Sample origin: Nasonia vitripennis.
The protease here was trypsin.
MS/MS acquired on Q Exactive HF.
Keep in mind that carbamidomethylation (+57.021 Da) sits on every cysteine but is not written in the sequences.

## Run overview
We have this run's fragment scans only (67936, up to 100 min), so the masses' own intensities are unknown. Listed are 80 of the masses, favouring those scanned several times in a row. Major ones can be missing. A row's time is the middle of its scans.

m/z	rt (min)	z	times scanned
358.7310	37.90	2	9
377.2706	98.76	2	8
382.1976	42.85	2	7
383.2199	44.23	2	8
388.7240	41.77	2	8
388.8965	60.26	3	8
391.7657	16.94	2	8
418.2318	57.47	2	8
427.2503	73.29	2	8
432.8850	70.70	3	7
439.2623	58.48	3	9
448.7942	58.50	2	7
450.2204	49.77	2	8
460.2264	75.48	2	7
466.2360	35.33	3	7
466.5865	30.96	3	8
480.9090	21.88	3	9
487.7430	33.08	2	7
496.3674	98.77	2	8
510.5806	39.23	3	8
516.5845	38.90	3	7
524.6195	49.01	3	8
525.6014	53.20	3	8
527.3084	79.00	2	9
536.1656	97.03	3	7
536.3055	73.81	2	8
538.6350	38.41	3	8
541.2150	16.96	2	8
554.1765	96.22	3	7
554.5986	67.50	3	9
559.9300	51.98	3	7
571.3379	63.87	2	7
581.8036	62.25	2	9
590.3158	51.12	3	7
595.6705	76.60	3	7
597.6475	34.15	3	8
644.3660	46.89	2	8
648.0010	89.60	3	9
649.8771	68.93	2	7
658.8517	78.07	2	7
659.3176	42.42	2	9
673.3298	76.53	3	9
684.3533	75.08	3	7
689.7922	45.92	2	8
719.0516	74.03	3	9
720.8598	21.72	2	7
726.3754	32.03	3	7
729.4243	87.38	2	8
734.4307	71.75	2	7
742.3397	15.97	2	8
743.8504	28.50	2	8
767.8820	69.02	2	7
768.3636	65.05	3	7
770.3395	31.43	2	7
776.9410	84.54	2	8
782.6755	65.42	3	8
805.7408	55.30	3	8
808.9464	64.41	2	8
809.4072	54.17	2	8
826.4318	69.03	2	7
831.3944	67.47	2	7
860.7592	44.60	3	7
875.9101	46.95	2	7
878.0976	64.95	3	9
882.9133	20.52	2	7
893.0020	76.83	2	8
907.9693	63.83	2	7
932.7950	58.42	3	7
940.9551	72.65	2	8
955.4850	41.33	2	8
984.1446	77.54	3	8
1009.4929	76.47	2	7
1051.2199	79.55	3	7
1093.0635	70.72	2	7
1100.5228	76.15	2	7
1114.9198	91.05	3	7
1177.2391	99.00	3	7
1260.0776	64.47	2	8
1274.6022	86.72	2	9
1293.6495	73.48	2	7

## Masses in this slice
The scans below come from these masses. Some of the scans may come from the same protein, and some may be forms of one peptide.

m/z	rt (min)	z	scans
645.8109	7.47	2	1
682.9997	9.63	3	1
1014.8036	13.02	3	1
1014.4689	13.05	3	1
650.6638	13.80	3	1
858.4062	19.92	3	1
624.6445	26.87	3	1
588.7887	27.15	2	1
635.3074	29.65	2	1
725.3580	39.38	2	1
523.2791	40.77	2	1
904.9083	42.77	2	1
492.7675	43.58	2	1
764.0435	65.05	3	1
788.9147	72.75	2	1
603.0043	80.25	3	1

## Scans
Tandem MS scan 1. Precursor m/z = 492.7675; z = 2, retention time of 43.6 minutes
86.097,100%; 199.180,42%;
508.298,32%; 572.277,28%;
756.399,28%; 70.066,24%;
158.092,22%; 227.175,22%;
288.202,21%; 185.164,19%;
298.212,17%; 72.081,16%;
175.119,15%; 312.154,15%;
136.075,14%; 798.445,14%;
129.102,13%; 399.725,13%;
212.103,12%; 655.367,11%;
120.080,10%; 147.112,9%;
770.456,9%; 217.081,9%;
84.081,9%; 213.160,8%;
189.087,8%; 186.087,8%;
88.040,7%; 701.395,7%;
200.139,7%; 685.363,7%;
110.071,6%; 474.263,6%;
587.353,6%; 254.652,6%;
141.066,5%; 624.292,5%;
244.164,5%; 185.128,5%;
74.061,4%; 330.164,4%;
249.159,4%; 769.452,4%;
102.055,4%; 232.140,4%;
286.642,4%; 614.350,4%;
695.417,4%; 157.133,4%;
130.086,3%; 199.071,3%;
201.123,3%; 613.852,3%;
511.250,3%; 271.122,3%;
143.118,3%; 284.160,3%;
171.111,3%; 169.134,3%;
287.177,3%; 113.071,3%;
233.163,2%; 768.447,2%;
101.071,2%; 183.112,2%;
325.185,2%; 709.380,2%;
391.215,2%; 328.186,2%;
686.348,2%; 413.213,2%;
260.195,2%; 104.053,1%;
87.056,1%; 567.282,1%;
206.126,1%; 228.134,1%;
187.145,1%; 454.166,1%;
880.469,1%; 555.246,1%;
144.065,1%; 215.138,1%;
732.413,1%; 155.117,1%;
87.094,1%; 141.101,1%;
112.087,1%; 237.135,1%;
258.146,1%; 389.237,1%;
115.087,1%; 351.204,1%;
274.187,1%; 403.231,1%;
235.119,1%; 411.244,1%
Marked peaks: y1 = 175.119, y2 = 274.187, y3 = 411.244, y4 = 508.298, y4^2 = 254.652, y5 = 655.367, y5^2 = 328.186, y6 = 768.447, b2 = 217.081, b3 = 330.164, y1-NH3 = 158.092, b2-H2O = 199.071, b3-H2O = 312.154, a1 = 88.040, a2 = 189.087, immonium P = 70.066, immonium V = 72.081, immonium T = 74.061, immonium L/I = 86.097, immonium H = 110.071, immonium R-NH3 = 112.087, immonium F = 120.080
Leading candidate: DTLFPHVR
Match probability: 99%
From: Enolase-phosphatase E1 (A0A7M7Q3N3)
Likely co-fragmented peptide: NAPNLADLR [z=2] - b2 = 186.087, y2 = 288.202, y3 = 403.231, y4 = 474.263, y5 = 587.353, y6 = 701.395, y7 = 798.445

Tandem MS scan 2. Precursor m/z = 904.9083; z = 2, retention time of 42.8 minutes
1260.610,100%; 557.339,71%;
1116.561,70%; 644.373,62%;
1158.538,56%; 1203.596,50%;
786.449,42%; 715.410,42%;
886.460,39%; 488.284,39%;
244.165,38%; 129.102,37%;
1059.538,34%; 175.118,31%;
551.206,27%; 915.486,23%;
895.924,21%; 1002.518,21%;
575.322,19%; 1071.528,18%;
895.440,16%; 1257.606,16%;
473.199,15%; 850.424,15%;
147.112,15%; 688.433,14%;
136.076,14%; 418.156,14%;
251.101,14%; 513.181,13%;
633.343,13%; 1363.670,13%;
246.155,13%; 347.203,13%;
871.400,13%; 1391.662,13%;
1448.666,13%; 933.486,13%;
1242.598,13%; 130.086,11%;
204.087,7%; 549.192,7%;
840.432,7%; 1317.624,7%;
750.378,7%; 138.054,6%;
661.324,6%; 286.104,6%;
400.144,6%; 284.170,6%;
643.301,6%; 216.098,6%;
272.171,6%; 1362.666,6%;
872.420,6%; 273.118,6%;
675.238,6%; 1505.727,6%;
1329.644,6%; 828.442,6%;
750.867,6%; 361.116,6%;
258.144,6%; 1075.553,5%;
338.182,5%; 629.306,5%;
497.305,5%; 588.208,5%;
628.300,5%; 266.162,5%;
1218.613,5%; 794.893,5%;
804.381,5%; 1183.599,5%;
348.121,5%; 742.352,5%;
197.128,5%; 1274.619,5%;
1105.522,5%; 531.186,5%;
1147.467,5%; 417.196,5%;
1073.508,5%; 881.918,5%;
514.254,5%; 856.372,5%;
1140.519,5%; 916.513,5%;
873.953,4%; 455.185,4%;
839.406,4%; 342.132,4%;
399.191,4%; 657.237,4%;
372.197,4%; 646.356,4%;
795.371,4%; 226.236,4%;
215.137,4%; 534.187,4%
Marked peaks: y1 = 175.118, y2 = 246.155, y3 = 347.203, y5 = 557.339, y6 = 644.373, y7 = 715.410, y8 = 786.449, y9 = 915.486, y10 = 1002.518, y11 = 1059.538, y12 = 1116.561, y13 = 1203.596, y14 = 1260.610, y15 = 1391.662, y16 = 1448.666, b5 = 418.156, b6 = 549.192, y14-H2O = 1242.598, y18-NH3^2 = 795.371, b3-H2O = 286.104, b5-H2O = 400.144, b6-H2O = 531.186, b7-H2O = 588.208, b8-H2O = 675.238, LT-H2O internal = 197.128, LT internal = 215.137, TGG internal = 216.098
Leading candidate: DSTGGMGSGGSEAASPLTAR
Match probability: 99%
From: SAM domain-containing protein (A0A7M7IRG7)

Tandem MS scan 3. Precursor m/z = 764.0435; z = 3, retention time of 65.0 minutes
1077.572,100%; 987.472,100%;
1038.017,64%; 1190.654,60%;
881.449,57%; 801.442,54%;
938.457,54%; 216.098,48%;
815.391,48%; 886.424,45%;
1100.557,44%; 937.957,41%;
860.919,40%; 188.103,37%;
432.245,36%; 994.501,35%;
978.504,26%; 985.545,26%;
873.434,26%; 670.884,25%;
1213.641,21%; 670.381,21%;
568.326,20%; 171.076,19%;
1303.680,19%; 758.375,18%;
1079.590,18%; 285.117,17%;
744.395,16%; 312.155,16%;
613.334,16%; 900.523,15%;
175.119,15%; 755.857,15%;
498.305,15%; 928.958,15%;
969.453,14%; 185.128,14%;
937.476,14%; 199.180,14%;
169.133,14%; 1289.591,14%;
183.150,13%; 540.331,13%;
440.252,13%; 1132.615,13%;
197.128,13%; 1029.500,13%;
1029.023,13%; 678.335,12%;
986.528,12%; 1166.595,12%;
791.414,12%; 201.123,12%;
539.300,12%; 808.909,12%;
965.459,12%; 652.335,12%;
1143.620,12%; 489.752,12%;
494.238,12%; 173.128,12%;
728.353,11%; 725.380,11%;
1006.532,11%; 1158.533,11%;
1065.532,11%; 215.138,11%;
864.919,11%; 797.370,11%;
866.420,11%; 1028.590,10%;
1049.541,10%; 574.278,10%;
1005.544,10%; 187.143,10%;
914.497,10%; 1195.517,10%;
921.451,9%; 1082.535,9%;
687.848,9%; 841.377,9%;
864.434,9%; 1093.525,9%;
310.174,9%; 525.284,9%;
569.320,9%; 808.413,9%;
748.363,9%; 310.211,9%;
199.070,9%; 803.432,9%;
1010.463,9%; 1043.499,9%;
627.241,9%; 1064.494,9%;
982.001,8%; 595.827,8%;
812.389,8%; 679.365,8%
Marked peaks: y2 = 310.174, y5 = 679.365, y6 = 808.413, y7 = 937.476, y9 = 1166.595, y10 = 1303.680, y10^2 = 652.335, y11^2 = 687.848, y12^2 = 744.395, y13^2 = 808.909, y14^2 = 873.434, y15^2 = 937.957, y16^2 = 994.501, y17^2 = 1038.017, b2 = 216.098, b9 = 987.472, y14-H2O^2 = 864.434, y14-NH3^2 = 864.919, y15-H2O^2 = 928.958, y17-H2O^2 = 1029.023, y17-NH3^2 = 1029.500, b2-NH3 = 199.070, b3-H2O = 285.117, b9-H2O = 969.453, b14-H2O^2 = 797.370, a2 = 188.103, precursor-NH3^3 = 758.375, y15^2 iso1 = 938.457
Leading candidate: NTSLEEELAHTKEELQQYK
Match probability: 99%
From: SAM domain-containing protein (A0A7M7IRG7)
Likely co-fragmented peptide: ALVFHPTDPVLITASDDHTLK [z=3] - b2 = 185.128, y4 = 498.305, b5 = 568.326, y5 = 613.334, y6 = 728.353, y7 = 815.391, b8 = 881.449, y8 = 886.424, b9 = 978.504, b10 = 1077.572, y10 = 1100.557, b11 = 1190.654, y11 = 1213.641

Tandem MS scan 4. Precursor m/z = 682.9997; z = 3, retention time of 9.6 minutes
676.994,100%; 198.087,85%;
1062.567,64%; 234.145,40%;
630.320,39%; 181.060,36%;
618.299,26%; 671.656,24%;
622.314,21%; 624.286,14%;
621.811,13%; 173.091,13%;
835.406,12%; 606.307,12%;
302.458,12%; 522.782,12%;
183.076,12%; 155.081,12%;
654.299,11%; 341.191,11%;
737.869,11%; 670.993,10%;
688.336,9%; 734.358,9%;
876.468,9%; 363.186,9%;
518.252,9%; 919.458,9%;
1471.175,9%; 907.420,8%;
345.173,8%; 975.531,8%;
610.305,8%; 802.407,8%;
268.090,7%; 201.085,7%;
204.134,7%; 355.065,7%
Marked peaks: y2 = 234.145, y3 = 363.186, y5 = 606.307, y6 = 734.358, y7 = 835.406, y9^2 = 518.252, y11^2 = 624.286, y12^2 = 688.336, y13^2 = 737.869, b2 = 201.085, b16^2 = 907.420, y3-H2O = 345.173, b2-H2O = 183.076, b6-H2O = 654.299, a2 = 173.091, precursor-H2O^3 = 676.994
Leading candidate: EAEDKVKPDAETQKDESK
Match probability: 99%
From: Enolase-phosphatase E1 (A0A7M7Q3N3)

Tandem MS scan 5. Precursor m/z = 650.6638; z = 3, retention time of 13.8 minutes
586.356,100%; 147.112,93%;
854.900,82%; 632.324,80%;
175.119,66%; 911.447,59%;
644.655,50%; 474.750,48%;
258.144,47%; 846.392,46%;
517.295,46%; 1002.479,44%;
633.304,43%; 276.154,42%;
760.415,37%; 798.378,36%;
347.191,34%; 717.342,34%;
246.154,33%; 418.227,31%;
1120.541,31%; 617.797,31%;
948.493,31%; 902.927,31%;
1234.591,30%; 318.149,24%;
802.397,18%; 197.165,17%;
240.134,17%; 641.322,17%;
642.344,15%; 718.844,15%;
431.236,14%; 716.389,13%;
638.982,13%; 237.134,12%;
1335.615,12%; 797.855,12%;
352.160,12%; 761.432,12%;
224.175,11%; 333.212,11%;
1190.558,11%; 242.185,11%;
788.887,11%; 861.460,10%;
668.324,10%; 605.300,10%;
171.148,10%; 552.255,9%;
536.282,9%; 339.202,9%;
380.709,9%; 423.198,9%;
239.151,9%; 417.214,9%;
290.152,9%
Marked peaks: y1 = 147.112, y2 = 276.154, y3 = 347.191, y4 = 418.227, y5 = 517.295, y6 = 632.324, y7 = 760.415, y7^2 = 380.709, y8 = 861.460, y8^2 = 431.236, y9 = 948.493, y9^2 = 474.750, y11 = 1120.541, y12 = 1234.591, y12^2 = 617.797, y13^2 = 668.324, y14^2 = 718.844, y17^2 = 854.900, y18^2 = 911.447, b2 = 242.185, b7 = 716.389, b10 = 1002.479, b12 = 1190.558, b14^2 = 717.342, b16^2 = 802.397, y2-H2O = 258.144, y11-NH3^2 = 552.255, y17-NH3^2 = 846.392, y18-NH3^2 = 902.927, b2-H2O = 224.175, b3-NH3 = 339.202, precursor-H2O^3 = 644.655
Leading candidate: KLNGTTTNGDSTKDVAAEK
Match probability: 99%
From: Enolase-phosphatase E1 (A0A7M7Q3N3)

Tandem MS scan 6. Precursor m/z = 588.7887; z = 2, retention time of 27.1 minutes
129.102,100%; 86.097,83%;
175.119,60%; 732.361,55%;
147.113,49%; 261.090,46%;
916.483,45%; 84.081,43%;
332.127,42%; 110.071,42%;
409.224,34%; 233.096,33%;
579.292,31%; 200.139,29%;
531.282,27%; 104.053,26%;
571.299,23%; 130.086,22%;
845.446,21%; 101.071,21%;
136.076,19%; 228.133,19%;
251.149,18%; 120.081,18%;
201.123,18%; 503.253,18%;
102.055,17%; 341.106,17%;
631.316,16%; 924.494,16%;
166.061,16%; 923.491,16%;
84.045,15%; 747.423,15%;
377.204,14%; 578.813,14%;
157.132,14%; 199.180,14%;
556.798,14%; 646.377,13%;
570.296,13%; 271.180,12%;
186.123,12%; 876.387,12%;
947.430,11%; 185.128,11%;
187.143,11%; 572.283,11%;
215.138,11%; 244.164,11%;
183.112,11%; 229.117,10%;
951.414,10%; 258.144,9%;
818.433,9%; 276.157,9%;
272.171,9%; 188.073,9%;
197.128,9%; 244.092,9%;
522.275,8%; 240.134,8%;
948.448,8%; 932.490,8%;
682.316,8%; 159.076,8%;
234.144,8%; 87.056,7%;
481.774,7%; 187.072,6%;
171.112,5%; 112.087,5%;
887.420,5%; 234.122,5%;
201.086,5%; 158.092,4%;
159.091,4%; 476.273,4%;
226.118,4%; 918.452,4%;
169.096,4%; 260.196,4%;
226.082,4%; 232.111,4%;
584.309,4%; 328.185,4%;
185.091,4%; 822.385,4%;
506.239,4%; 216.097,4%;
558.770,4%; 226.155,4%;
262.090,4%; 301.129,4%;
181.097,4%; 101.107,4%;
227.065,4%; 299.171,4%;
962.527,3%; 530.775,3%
Marked peaks: y1 = 175.119, y4 = 503.253, y5 = 631.316, y6 = 732.361, y7 = 845.446, y8 = 916.483, b2 = 261.090, b3 = 332.127, y1-NH3 = 158.092, a2 = 233.096, immonium E-H2O = 84.045, immonium L/I = 86.097, immonium Q = 101.071, immonium E = 102.055, immonium M = 104.053, immonium R-NH3 = 112.087
Leading candidate: MEALTQAQER
Match probability: 99%
From: SAM domain-containing protein (A0A7M7IRG7)

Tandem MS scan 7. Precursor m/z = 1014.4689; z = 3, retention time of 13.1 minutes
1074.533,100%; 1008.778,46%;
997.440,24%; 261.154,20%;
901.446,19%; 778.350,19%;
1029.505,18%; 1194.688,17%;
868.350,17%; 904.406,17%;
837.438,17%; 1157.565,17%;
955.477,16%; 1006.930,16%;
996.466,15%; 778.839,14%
Marked peaks: y2 = 261.154, y7 = 901.446, y8 = 1029.505, y9 = 1157.565, b14^2 = 778.350, precursor-NH3^3 = 1008.778
Leading candidate: SLDDRPKENGQAEDSNQQQQQQQQNK
Match probability: 60%
From: SAM domain-containing protein (A0A7M7IRG7), if the peptide is right

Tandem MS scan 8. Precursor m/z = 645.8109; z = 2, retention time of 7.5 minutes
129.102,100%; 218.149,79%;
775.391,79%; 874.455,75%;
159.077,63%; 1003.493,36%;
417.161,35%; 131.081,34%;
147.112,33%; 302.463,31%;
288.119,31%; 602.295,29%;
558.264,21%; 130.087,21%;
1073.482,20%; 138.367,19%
Marked peaks: y1 = 147.112, y2 = 218.149, y7 = 775.391, y8 = 874.455, y9 = 1003.493, y11^2 = 602.295, b2 = 159.077, b3 = 288.119, b4 = 417.161, b10 = 1073.482, y1-H2O = 129.102, y1-NH3 = 130.087, y10-NH3^2 = 558.264, a2 = 131.081
Leading candidate: SAEEVKENGEAK
Match probability: 99%
From: Enolase-phosphatase E1 (A0A7M7Q3N3)

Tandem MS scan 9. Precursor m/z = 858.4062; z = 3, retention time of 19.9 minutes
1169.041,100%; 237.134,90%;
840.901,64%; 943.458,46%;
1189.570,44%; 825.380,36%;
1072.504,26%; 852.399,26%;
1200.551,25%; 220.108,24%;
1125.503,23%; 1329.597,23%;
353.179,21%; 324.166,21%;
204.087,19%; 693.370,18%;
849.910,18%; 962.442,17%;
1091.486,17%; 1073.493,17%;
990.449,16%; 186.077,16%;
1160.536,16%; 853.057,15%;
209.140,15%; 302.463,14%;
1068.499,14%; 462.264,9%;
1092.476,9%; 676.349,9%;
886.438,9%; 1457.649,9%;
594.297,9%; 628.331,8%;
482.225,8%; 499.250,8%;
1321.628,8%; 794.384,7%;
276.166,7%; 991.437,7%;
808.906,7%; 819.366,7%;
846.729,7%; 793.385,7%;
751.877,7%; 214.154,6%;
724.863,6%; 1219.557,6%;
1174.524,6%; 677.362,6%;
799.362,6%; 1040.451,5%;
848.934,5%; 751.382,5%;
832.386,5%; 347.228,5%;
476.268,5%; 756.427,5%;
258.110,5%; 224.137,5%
Marked peaks: y3 = 347.228, y4 = 476.268, y6 = 676.349, y9 = 962.442, y10 = 1091.486, y13^2 = 724.863, y18^2 = 990.449, y20^2 = 1068.499, y22^2 = 1169.041, y23^3 = 825.380, b2 = 237.134, b3 = 324.166, b6 = 594.297, b20-H2O^2 = 1040.451, a2 = 209.140, precursor-H2O^3 = 852.399
Leading candidate: VHSNGVSDEAEKTKENGDAEESLK
Match probability: 90%
From: Enolase-phosphatase E1 (A0A7M7Q3N3)

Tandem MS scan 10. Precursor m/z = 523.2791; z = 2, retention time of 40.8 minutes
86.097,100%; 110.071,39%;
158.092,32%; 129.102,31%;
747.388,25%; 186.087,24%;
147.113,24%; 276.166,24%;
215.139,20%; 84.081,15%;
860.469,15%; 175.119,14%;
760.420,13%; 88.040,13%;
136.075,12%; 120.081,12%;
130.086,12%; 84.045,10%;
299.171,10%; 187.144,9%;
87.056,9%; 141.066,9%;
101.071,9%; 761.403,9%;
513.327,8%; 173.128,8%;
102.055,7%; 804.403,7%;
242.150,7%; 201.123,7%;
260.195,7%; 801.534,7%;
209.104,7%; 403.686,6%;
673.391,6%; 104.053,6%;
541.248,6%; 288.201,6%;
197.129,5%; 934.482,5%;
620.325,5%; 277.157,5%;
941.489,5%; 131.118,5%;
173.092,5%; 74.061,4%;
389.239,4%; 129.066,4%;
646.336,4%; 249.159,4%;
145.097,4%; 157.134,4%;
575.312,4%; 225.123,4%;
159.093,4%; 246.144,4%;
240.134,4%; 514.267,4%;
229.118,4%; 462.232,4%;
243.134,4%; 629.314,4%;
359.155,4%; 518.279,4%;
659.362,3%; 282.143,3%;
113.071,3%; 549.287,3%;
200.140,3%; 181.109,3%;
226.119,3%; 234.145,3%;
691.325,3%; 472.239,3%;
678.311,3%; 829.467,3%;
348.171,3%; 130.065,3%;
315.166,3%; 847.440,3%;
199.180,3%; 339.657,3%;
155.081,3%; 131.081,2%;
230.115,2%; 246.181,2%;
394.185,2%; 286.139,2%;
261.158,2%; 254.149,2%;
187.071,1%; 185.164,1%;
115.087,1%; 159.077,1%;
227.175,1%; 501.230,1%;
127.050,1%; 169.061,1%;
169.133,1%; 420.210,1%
Marked peaks: y1 = 147.113, y3 = 389.239, y4 = 518.279, y5 = 646.336, y6 = 747.388, y7 = 860.469, b2 = 186.087, b3 = 299.171, y1-H2O = 129.102, y1-NH3 = 130.086, y5-NH3 = 629.314, b2-NH3 = 169.061, b3-NH3 = 282.143, a1 = 87.056, a2 = 158.092, TQE internal = 359.155, LTQE internal = 472.239, immonium T = 74.061, immonium E-H2O = 84.045, immonium K-NH3 = 84.081, immonium L/I = 86.097, immonium Q = 101.071, immonium E = 102.055
Leading candidate: NALTQELEK
Match probability: 98%
From: SAM domain-containing protein (A0A7M7IRG7)

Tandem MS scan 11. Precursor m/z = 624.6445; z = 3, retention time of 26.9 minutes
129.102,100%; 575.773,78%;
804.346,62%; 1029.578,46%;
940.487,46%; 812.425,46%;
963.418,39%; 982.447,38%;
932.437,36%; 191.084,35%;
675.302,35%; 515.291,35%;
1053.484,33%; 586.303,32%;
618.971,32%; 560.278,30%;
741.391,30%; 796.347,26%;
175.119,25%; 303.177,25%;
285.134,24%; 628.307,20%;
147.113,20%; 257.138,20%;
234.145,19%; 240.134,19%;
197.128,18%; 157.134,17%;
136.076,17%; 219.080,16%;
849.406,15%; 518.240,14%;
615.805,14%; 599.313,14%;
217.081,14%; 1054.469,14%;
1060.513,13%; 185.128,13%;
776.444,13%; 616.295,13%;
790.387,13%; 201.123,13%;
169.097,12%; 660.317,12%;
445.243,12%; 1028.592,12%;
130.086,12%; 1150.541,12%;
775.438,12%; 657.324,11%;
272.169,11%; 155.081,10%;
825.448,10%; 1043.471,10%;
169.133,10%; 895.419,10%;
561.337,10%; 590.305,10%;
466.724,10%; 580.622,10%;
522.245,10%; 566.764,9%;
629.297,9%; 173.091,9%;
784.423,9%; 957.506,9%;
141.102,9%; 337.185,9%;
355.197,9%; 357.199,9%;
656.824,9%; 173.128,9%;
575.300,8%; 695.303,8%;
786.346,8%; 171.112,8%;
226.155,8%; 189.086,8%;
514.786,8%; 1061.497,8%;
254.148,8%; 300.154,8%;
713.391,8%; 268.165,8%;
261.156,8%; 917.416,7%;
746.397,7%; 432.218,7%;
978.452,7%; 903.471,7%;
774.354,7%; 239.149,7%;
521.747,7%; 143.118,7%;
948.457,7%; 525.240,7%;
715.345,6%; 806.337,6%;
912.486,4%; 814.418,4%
Marked peaks: y1 = 175.119, y2 = 303.177, y3 = 432.218, y4 = 560.278, y5 = 675.302, y6 = 804.346, y7 = 932.437, y7^2 = 466.724, y8 = 1060.513, y14^3 = 586.303, b5 = 628.307, b6 = 741.391, b7 = 812.425, b8 = 940.487, b10^2 = 599.313, b11^2 = 656.824, b14^2 = 849.406, y6-H2O = 786.346, y8-NH3 = 1043.471, y8-H2O^2 = 521.747, y8-NH3^2 = 522.245, b10-H2O^2 = 590.305, a2 = 201.123, a6 = 713.391, a8 = 912.486, precursor-NH3^3 = 618.971, b11^2 iso1 = 657.324
Leading candidate: DLRENLAQKEDQEQR
Match probability: 99%
From: SAM domain-containing protein (A0A7M7IRG7)

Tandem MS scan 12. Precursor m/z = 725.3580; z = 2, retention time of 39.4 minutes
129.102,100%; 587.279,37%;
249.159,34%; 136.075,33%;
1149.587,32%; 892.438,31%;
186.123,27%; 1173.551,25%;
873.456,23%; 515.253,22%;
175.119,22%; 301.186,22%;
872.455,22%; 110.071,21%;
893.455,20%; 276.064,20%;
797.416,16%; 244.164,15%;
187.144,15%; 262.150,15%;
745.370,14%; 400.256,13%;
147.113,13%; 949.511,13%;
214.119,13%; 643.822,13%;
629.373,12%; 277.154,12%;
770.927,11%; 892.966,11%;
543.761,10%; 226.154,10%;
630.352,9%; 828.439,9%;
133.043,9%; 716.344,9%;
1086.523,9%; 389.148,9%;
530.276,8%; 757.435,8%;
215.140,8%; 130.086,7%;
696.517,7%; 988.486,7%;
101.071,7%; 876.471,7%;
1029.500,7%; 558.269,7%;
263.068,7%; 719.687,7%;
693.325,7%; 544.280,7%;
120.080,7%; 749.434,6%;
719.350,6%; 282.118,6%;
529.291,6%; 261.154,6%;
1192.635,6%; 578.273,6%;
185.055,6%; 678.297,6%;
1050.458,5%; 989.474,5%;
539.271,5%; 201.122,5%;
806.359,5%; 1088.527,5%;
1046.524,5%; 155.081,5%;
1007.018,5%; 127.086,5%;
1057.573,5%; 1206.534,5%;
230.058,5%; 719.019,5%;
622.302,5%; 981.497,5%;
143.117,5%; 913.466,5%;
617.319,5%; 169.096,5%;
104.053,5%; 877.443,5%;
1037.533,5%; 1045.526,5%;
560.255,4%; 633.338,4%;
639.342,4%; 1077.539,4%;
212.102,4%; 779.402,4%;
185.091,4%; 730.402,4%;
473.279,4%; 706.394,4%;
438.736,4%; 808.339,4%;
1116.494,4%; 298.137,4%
Marked peaks: y1 = 147.113, y2 = 244.164, y3 = 301.186, y4 = 400.256, y5 = 529.291, y6 = 630.352, y7 = 745.370, y8 = 892.438, y9 = 1029.500, y9^2 = 515.253, y10 = 1086.523, y10^2 = 543.761, y11 = 1173.551, y11^2 = 587.279, y12^2 = 643.822, b2 = 277.154, b5 = 558.269, b9 = 1050.458, b11 = 1206.534, y1-H2O = 129.102, y1-NH3 = 130.086, y2-H2O = 226.154, y11-H2O^2 = 578.273, a2 = 249.159, precursor-H2O^2 = 716.344, SGH internal = 282.118, immonium H = 110.071, immonium F = 120.080, immonium Y = 136.075
Leading candidate: YLSGHFDTEVGPK
Match probability: 90%
From: Enolase-phosphatase E1 (A0A7M7Q3N3)

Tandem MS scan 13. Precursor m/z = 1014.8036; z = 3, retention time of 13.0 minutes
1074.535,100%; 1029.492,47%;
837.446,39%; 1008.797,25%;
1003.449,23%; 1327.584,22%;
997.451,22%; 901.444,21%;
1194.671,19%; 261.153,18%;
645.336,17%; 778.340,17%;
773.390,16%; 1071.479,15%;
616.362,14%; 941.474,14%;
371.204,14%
Marked peaks: y2 = 261.153, y5 = 645.336, y6 = 773.390, y7 = 901.444, y8 = 1029.492, b8 = 941.474, b14^2 = 778.340, y3-H2O = 371.204, precursor-NH3^3 = 1008.797
Leading candidate: SLDDRPKENGQAEDSNQQQQQQQQNK selected as M+1
Match probability: 60%
Could also be: SLDDRPKENGQAEDSN(deam)QQQQQQQQNK 10%; SLDDRPKEN(deam)GQAEDSNQQQQQQQQNK 10%
From: SAM domain-containing protein (A0A7M7IRG7), if the peptide is right

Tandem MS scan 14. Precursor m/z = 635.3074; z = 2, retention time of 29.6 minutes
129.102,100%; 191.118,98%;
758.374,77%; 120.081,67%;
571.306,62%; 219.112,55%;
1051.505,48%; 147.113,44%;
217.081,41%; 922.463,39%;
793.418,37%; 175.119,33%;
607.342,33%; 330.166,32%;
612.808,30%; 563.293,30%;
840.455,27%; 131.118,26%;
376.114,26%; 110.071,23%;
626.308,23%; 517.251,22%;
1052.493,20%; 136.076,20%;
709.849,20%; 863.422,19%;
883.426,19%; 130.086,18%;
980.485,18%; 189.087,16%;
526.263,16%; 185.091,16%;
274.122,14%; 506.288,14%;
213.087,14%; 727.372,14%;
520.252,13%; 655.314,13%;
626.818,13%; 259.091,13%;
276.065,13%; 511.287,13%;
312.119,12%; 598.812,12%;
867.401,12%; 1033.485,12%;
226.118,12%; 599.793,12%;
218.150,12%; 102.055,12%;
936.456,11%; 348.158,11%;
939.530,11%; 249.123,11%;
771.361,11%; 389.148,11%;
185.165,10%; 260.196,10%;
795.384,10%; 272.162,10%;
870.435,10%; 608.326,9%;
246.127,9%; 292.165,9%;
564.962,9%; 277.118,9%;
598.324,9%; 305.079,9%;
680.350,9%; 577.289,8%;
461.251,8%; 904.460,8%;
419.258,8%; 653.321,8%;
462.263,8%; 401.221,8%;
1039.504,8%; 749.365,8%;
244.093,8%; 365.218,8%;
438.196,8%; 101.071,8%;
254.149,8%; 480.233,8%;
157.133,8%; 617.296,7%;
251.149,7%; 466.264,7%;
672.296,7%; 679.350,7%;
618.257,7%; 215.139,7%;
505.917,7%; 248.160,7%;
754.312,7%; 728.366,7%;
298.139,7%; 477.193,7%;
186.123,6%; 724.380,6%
Marked peaks: y1 = 147.113, y4 = 419.258, y5 = 506.288, y6 = 607.342, y7 = 793.418, y8 = 922.463, y9 = 1051.505, y9^2 = 526.263, y10^2 = 599.793, b2 = 219.112, b3 = 348.158, b4 = 477.193, y1-H2O = 129.102, y1-NH3 = 130.086, y8-H2O = 904.460, y9-H2O = 1033.485, y9-H2O^2 = 517.251, a2 = 191.118, precursor-H2O^2 = 626.308, immonium E = 102.055, immonium F = 120.081
Leading candidate: AFEEWTSSGKK
Match probability: 99%
From: Enolase-phosphatase E1 (A0A7M7Q3N3)

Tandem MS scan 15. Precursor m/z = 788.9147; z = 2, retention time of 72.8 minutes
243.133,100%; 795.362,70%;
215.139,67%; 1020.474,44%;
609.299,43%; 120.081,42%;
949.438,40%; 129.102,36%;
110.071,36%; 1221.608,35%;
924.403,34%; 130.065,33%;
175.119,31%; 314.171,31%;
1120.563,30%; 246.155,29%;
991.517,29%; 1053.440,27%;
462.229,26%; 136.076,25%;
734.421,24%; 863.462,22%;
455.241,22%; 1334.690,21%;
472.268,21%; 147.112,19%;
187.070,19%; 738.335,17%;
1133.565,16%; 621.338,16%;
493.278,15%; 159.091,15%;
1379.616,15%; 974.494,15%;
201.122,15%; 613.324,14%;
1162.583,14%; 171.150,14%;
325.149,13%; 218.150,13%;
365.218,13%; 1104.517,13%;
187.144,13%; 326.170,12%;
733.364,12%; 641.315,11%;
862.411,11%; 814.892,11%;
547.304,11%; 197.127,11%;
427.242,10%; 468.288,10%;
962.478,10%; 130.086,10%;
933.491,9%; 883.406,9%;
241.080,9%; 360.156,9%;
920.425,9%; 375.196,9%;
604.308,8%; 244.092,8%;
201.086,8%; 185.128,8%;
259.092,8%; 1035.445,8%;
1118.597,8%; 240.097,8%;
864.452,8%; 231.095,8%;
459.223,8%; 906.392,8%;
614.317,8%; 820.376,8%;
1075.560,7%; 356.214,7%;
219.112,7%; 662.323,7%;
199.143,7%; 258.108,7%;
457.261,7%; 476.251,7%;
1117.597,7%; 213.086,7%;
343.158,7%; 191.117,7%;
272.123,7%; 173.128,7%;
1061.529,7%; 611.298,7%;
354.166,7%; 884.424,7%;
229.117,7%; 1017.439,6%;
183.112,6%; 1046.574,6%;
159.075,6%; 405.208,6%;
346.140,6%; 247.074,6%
Marked peaks: y1 = 147.112, y2 = 218.150, y3 = 365.218, y4 = 493.278, y5 = 621.338, y6 = 734.421, y7 = 863.462, y8 = 991.517, y9 = 1120.563, y10 = 1221.608, y10^2 = 611.298, y11 = 1334.690, b2 = 243.133, b3 = 356.214, b4 = 457.261, y1-H2O = 129.102, y1-NH3 = 130.086, y2-NH3 = 201.122, y4-NH3 = 476.251, y5-NH3 = 604.308, y8-NH3 = 974.494, a2 = 215.139, immonium F = 120.081
Leading candidate: LELTEQELQQFAK
Match probability: 99%
From: SAM domain-containing protein (A0A7M7IRG7)

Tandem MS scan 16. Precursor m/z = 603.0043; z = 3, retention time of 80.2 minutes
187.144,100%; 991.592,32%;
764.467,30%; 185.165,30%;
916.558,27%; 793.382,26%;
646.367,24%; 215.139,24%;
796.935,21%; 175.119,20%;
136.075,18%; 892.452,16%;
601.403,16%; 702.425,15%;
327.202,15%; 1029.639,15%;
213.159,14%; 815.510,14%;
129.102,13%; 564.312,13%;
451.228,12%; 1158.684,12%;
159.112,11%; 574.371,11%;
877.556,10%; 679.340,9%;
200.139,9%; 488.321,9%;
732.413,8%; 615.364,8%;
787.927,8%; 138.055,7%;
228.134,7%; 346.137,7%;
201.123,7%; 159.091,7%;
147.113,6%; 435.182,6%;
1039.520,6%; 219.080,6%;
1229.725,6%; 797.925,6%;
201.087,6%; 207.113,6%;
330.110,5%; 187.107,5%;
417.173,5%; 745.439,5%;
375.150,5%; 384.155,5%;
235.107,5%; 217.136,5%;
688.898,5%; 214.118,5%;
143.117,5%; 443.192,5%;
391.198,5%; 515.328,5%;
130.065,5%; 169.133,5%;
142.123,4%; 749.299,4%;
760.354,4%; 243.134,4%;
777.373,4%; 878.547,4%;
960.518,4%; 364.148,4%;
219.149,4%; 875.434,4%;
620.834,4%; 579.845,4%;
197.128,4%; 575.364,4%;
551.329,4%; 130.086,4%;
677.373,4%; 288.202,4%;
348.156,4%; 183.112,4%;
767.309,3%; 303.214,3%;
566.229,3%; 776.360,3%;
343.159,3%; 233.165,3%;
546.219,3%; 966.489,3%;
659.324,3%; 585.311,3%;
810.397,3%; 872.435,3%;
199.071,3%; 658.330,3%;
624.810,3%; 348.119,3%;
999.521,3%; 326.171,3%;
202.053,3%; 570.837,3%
Marked peaks: y1 = 175.119, y2 = 303.214, y5 = 574.371, y6 = 702.425, y7 = 815.510, y8 = 916.558, y9 = 1029.639, y9^2 = 515.328, y10 = 1158.684, y10^2 = 579.845, y11 = 1229.725, y11^2 = 615.364, y12^2 = 688.898, y13^2 = 732.413, y14^2 = 796.935, b2 = 215.139, y3-NH3^2 = 200.139, y10-H2O^2 = 570.837, y14-H2O^2 = 787.927, b2-H2O = 197.128, b3-H2O = 326.171, b7-H2O = 760.354, a2 = 187.144, ESF-H2O internal = 346.137, FAE internal = 348.156, ESF internal = 364.148
Leading candidate: TIESFAELTLQSAIKR
Match probability: 99%
From: Enolase-phosphatase E1 (A0A7M7Q3N3)

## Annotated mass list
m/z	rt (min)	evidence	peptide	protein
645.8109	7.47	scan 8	SAEEVKENGEAK	Enolase-phosphatase E1 (A0A7M7Q3N3)
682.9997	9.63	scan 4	EAEDKVKPDAETQKDESK	Enolase-phosphatase E1 (A0A7M7Q3N3)
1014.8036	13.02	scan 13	SLDDRPKENGQAEDSNQQQQQQQQNK selected as M+1 (uncertain)	SAM domain-containing protein (A0A7M7IRG7), if the peptide is right
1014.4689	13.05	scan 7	SLDDRPKENGQAEDSNQQQQQQQQNK (uncertain)	SAM domain-containing protein (A0A7M7IRG7), if the peptide is right
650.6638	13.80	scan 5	KLNGTTTNGDSTKDVAAEK	Enolase-phosphatase E1 (A0A7M7Q3N3)
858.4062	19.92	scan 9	VHSNGVSDEAEKTKENGDAEESLK	Enolase-phosphatase E1 (A0A7M7Q3N3)
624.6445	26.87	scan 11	DLRENLAQKEDQEQR	SAM domain-containing protein (A0A7M7IRG7)
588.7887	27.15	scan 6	MEALTQAQER	SAM domain-containing protein (A0A7M7IRG7)
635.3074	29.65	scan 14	AFEEWTSSGKK	Enolase-phosphatase E1 (A0A7M7Q3N3)
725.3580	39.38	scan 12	YLSGHFDTEVGPK	Enolase-phosphatase E1 (A0A7M7Q3N3)
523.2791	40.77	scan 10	NALTQELEK	SAM domain-containing protein (A0A7M7IRG7)
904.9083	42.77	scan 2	DSTGGMGSGGSEAASPLTAR	SAM domain-containing protein (A0A7M7IRG7)
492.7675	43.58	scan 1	DTLFPHVR	Enolase-phosphatase E1 (A0A7M7Q3N3)
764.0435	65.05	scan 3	NTSLEEELAHTKEELQQYK	SAM domain-containing protein (A0A7M7IRG7)
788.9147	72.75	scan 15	LELTEQELQQFAK	SAM domain-containing protein (A0A7M7IRG7)
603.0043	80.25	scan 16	TIESFAELTLQSAIKR	Enolase-phosphatase E1 (A0A7M7Q3N3)

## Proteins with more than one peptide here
- Scans 1, 4, 5, 8, 9, 12, 14 and 16: 8 peptides of Enolase-phosphatase E1 (A0A7M7Q3N3). These scans cover residues 35-42, 138-148, 175-187, 248-263, 494-505 and 555-615 of its 639 residues.
- Scans 2, 3, 6, 10, 11 and 15: 6 peptides of SAM domain-containing protein (A0A7M7IRG7). These scans cover residues 184-202, 337-351, 401-413, 425-434, 503-511 and 804-823 of its 1269 residues. Scans 7 and 13 may belong here too.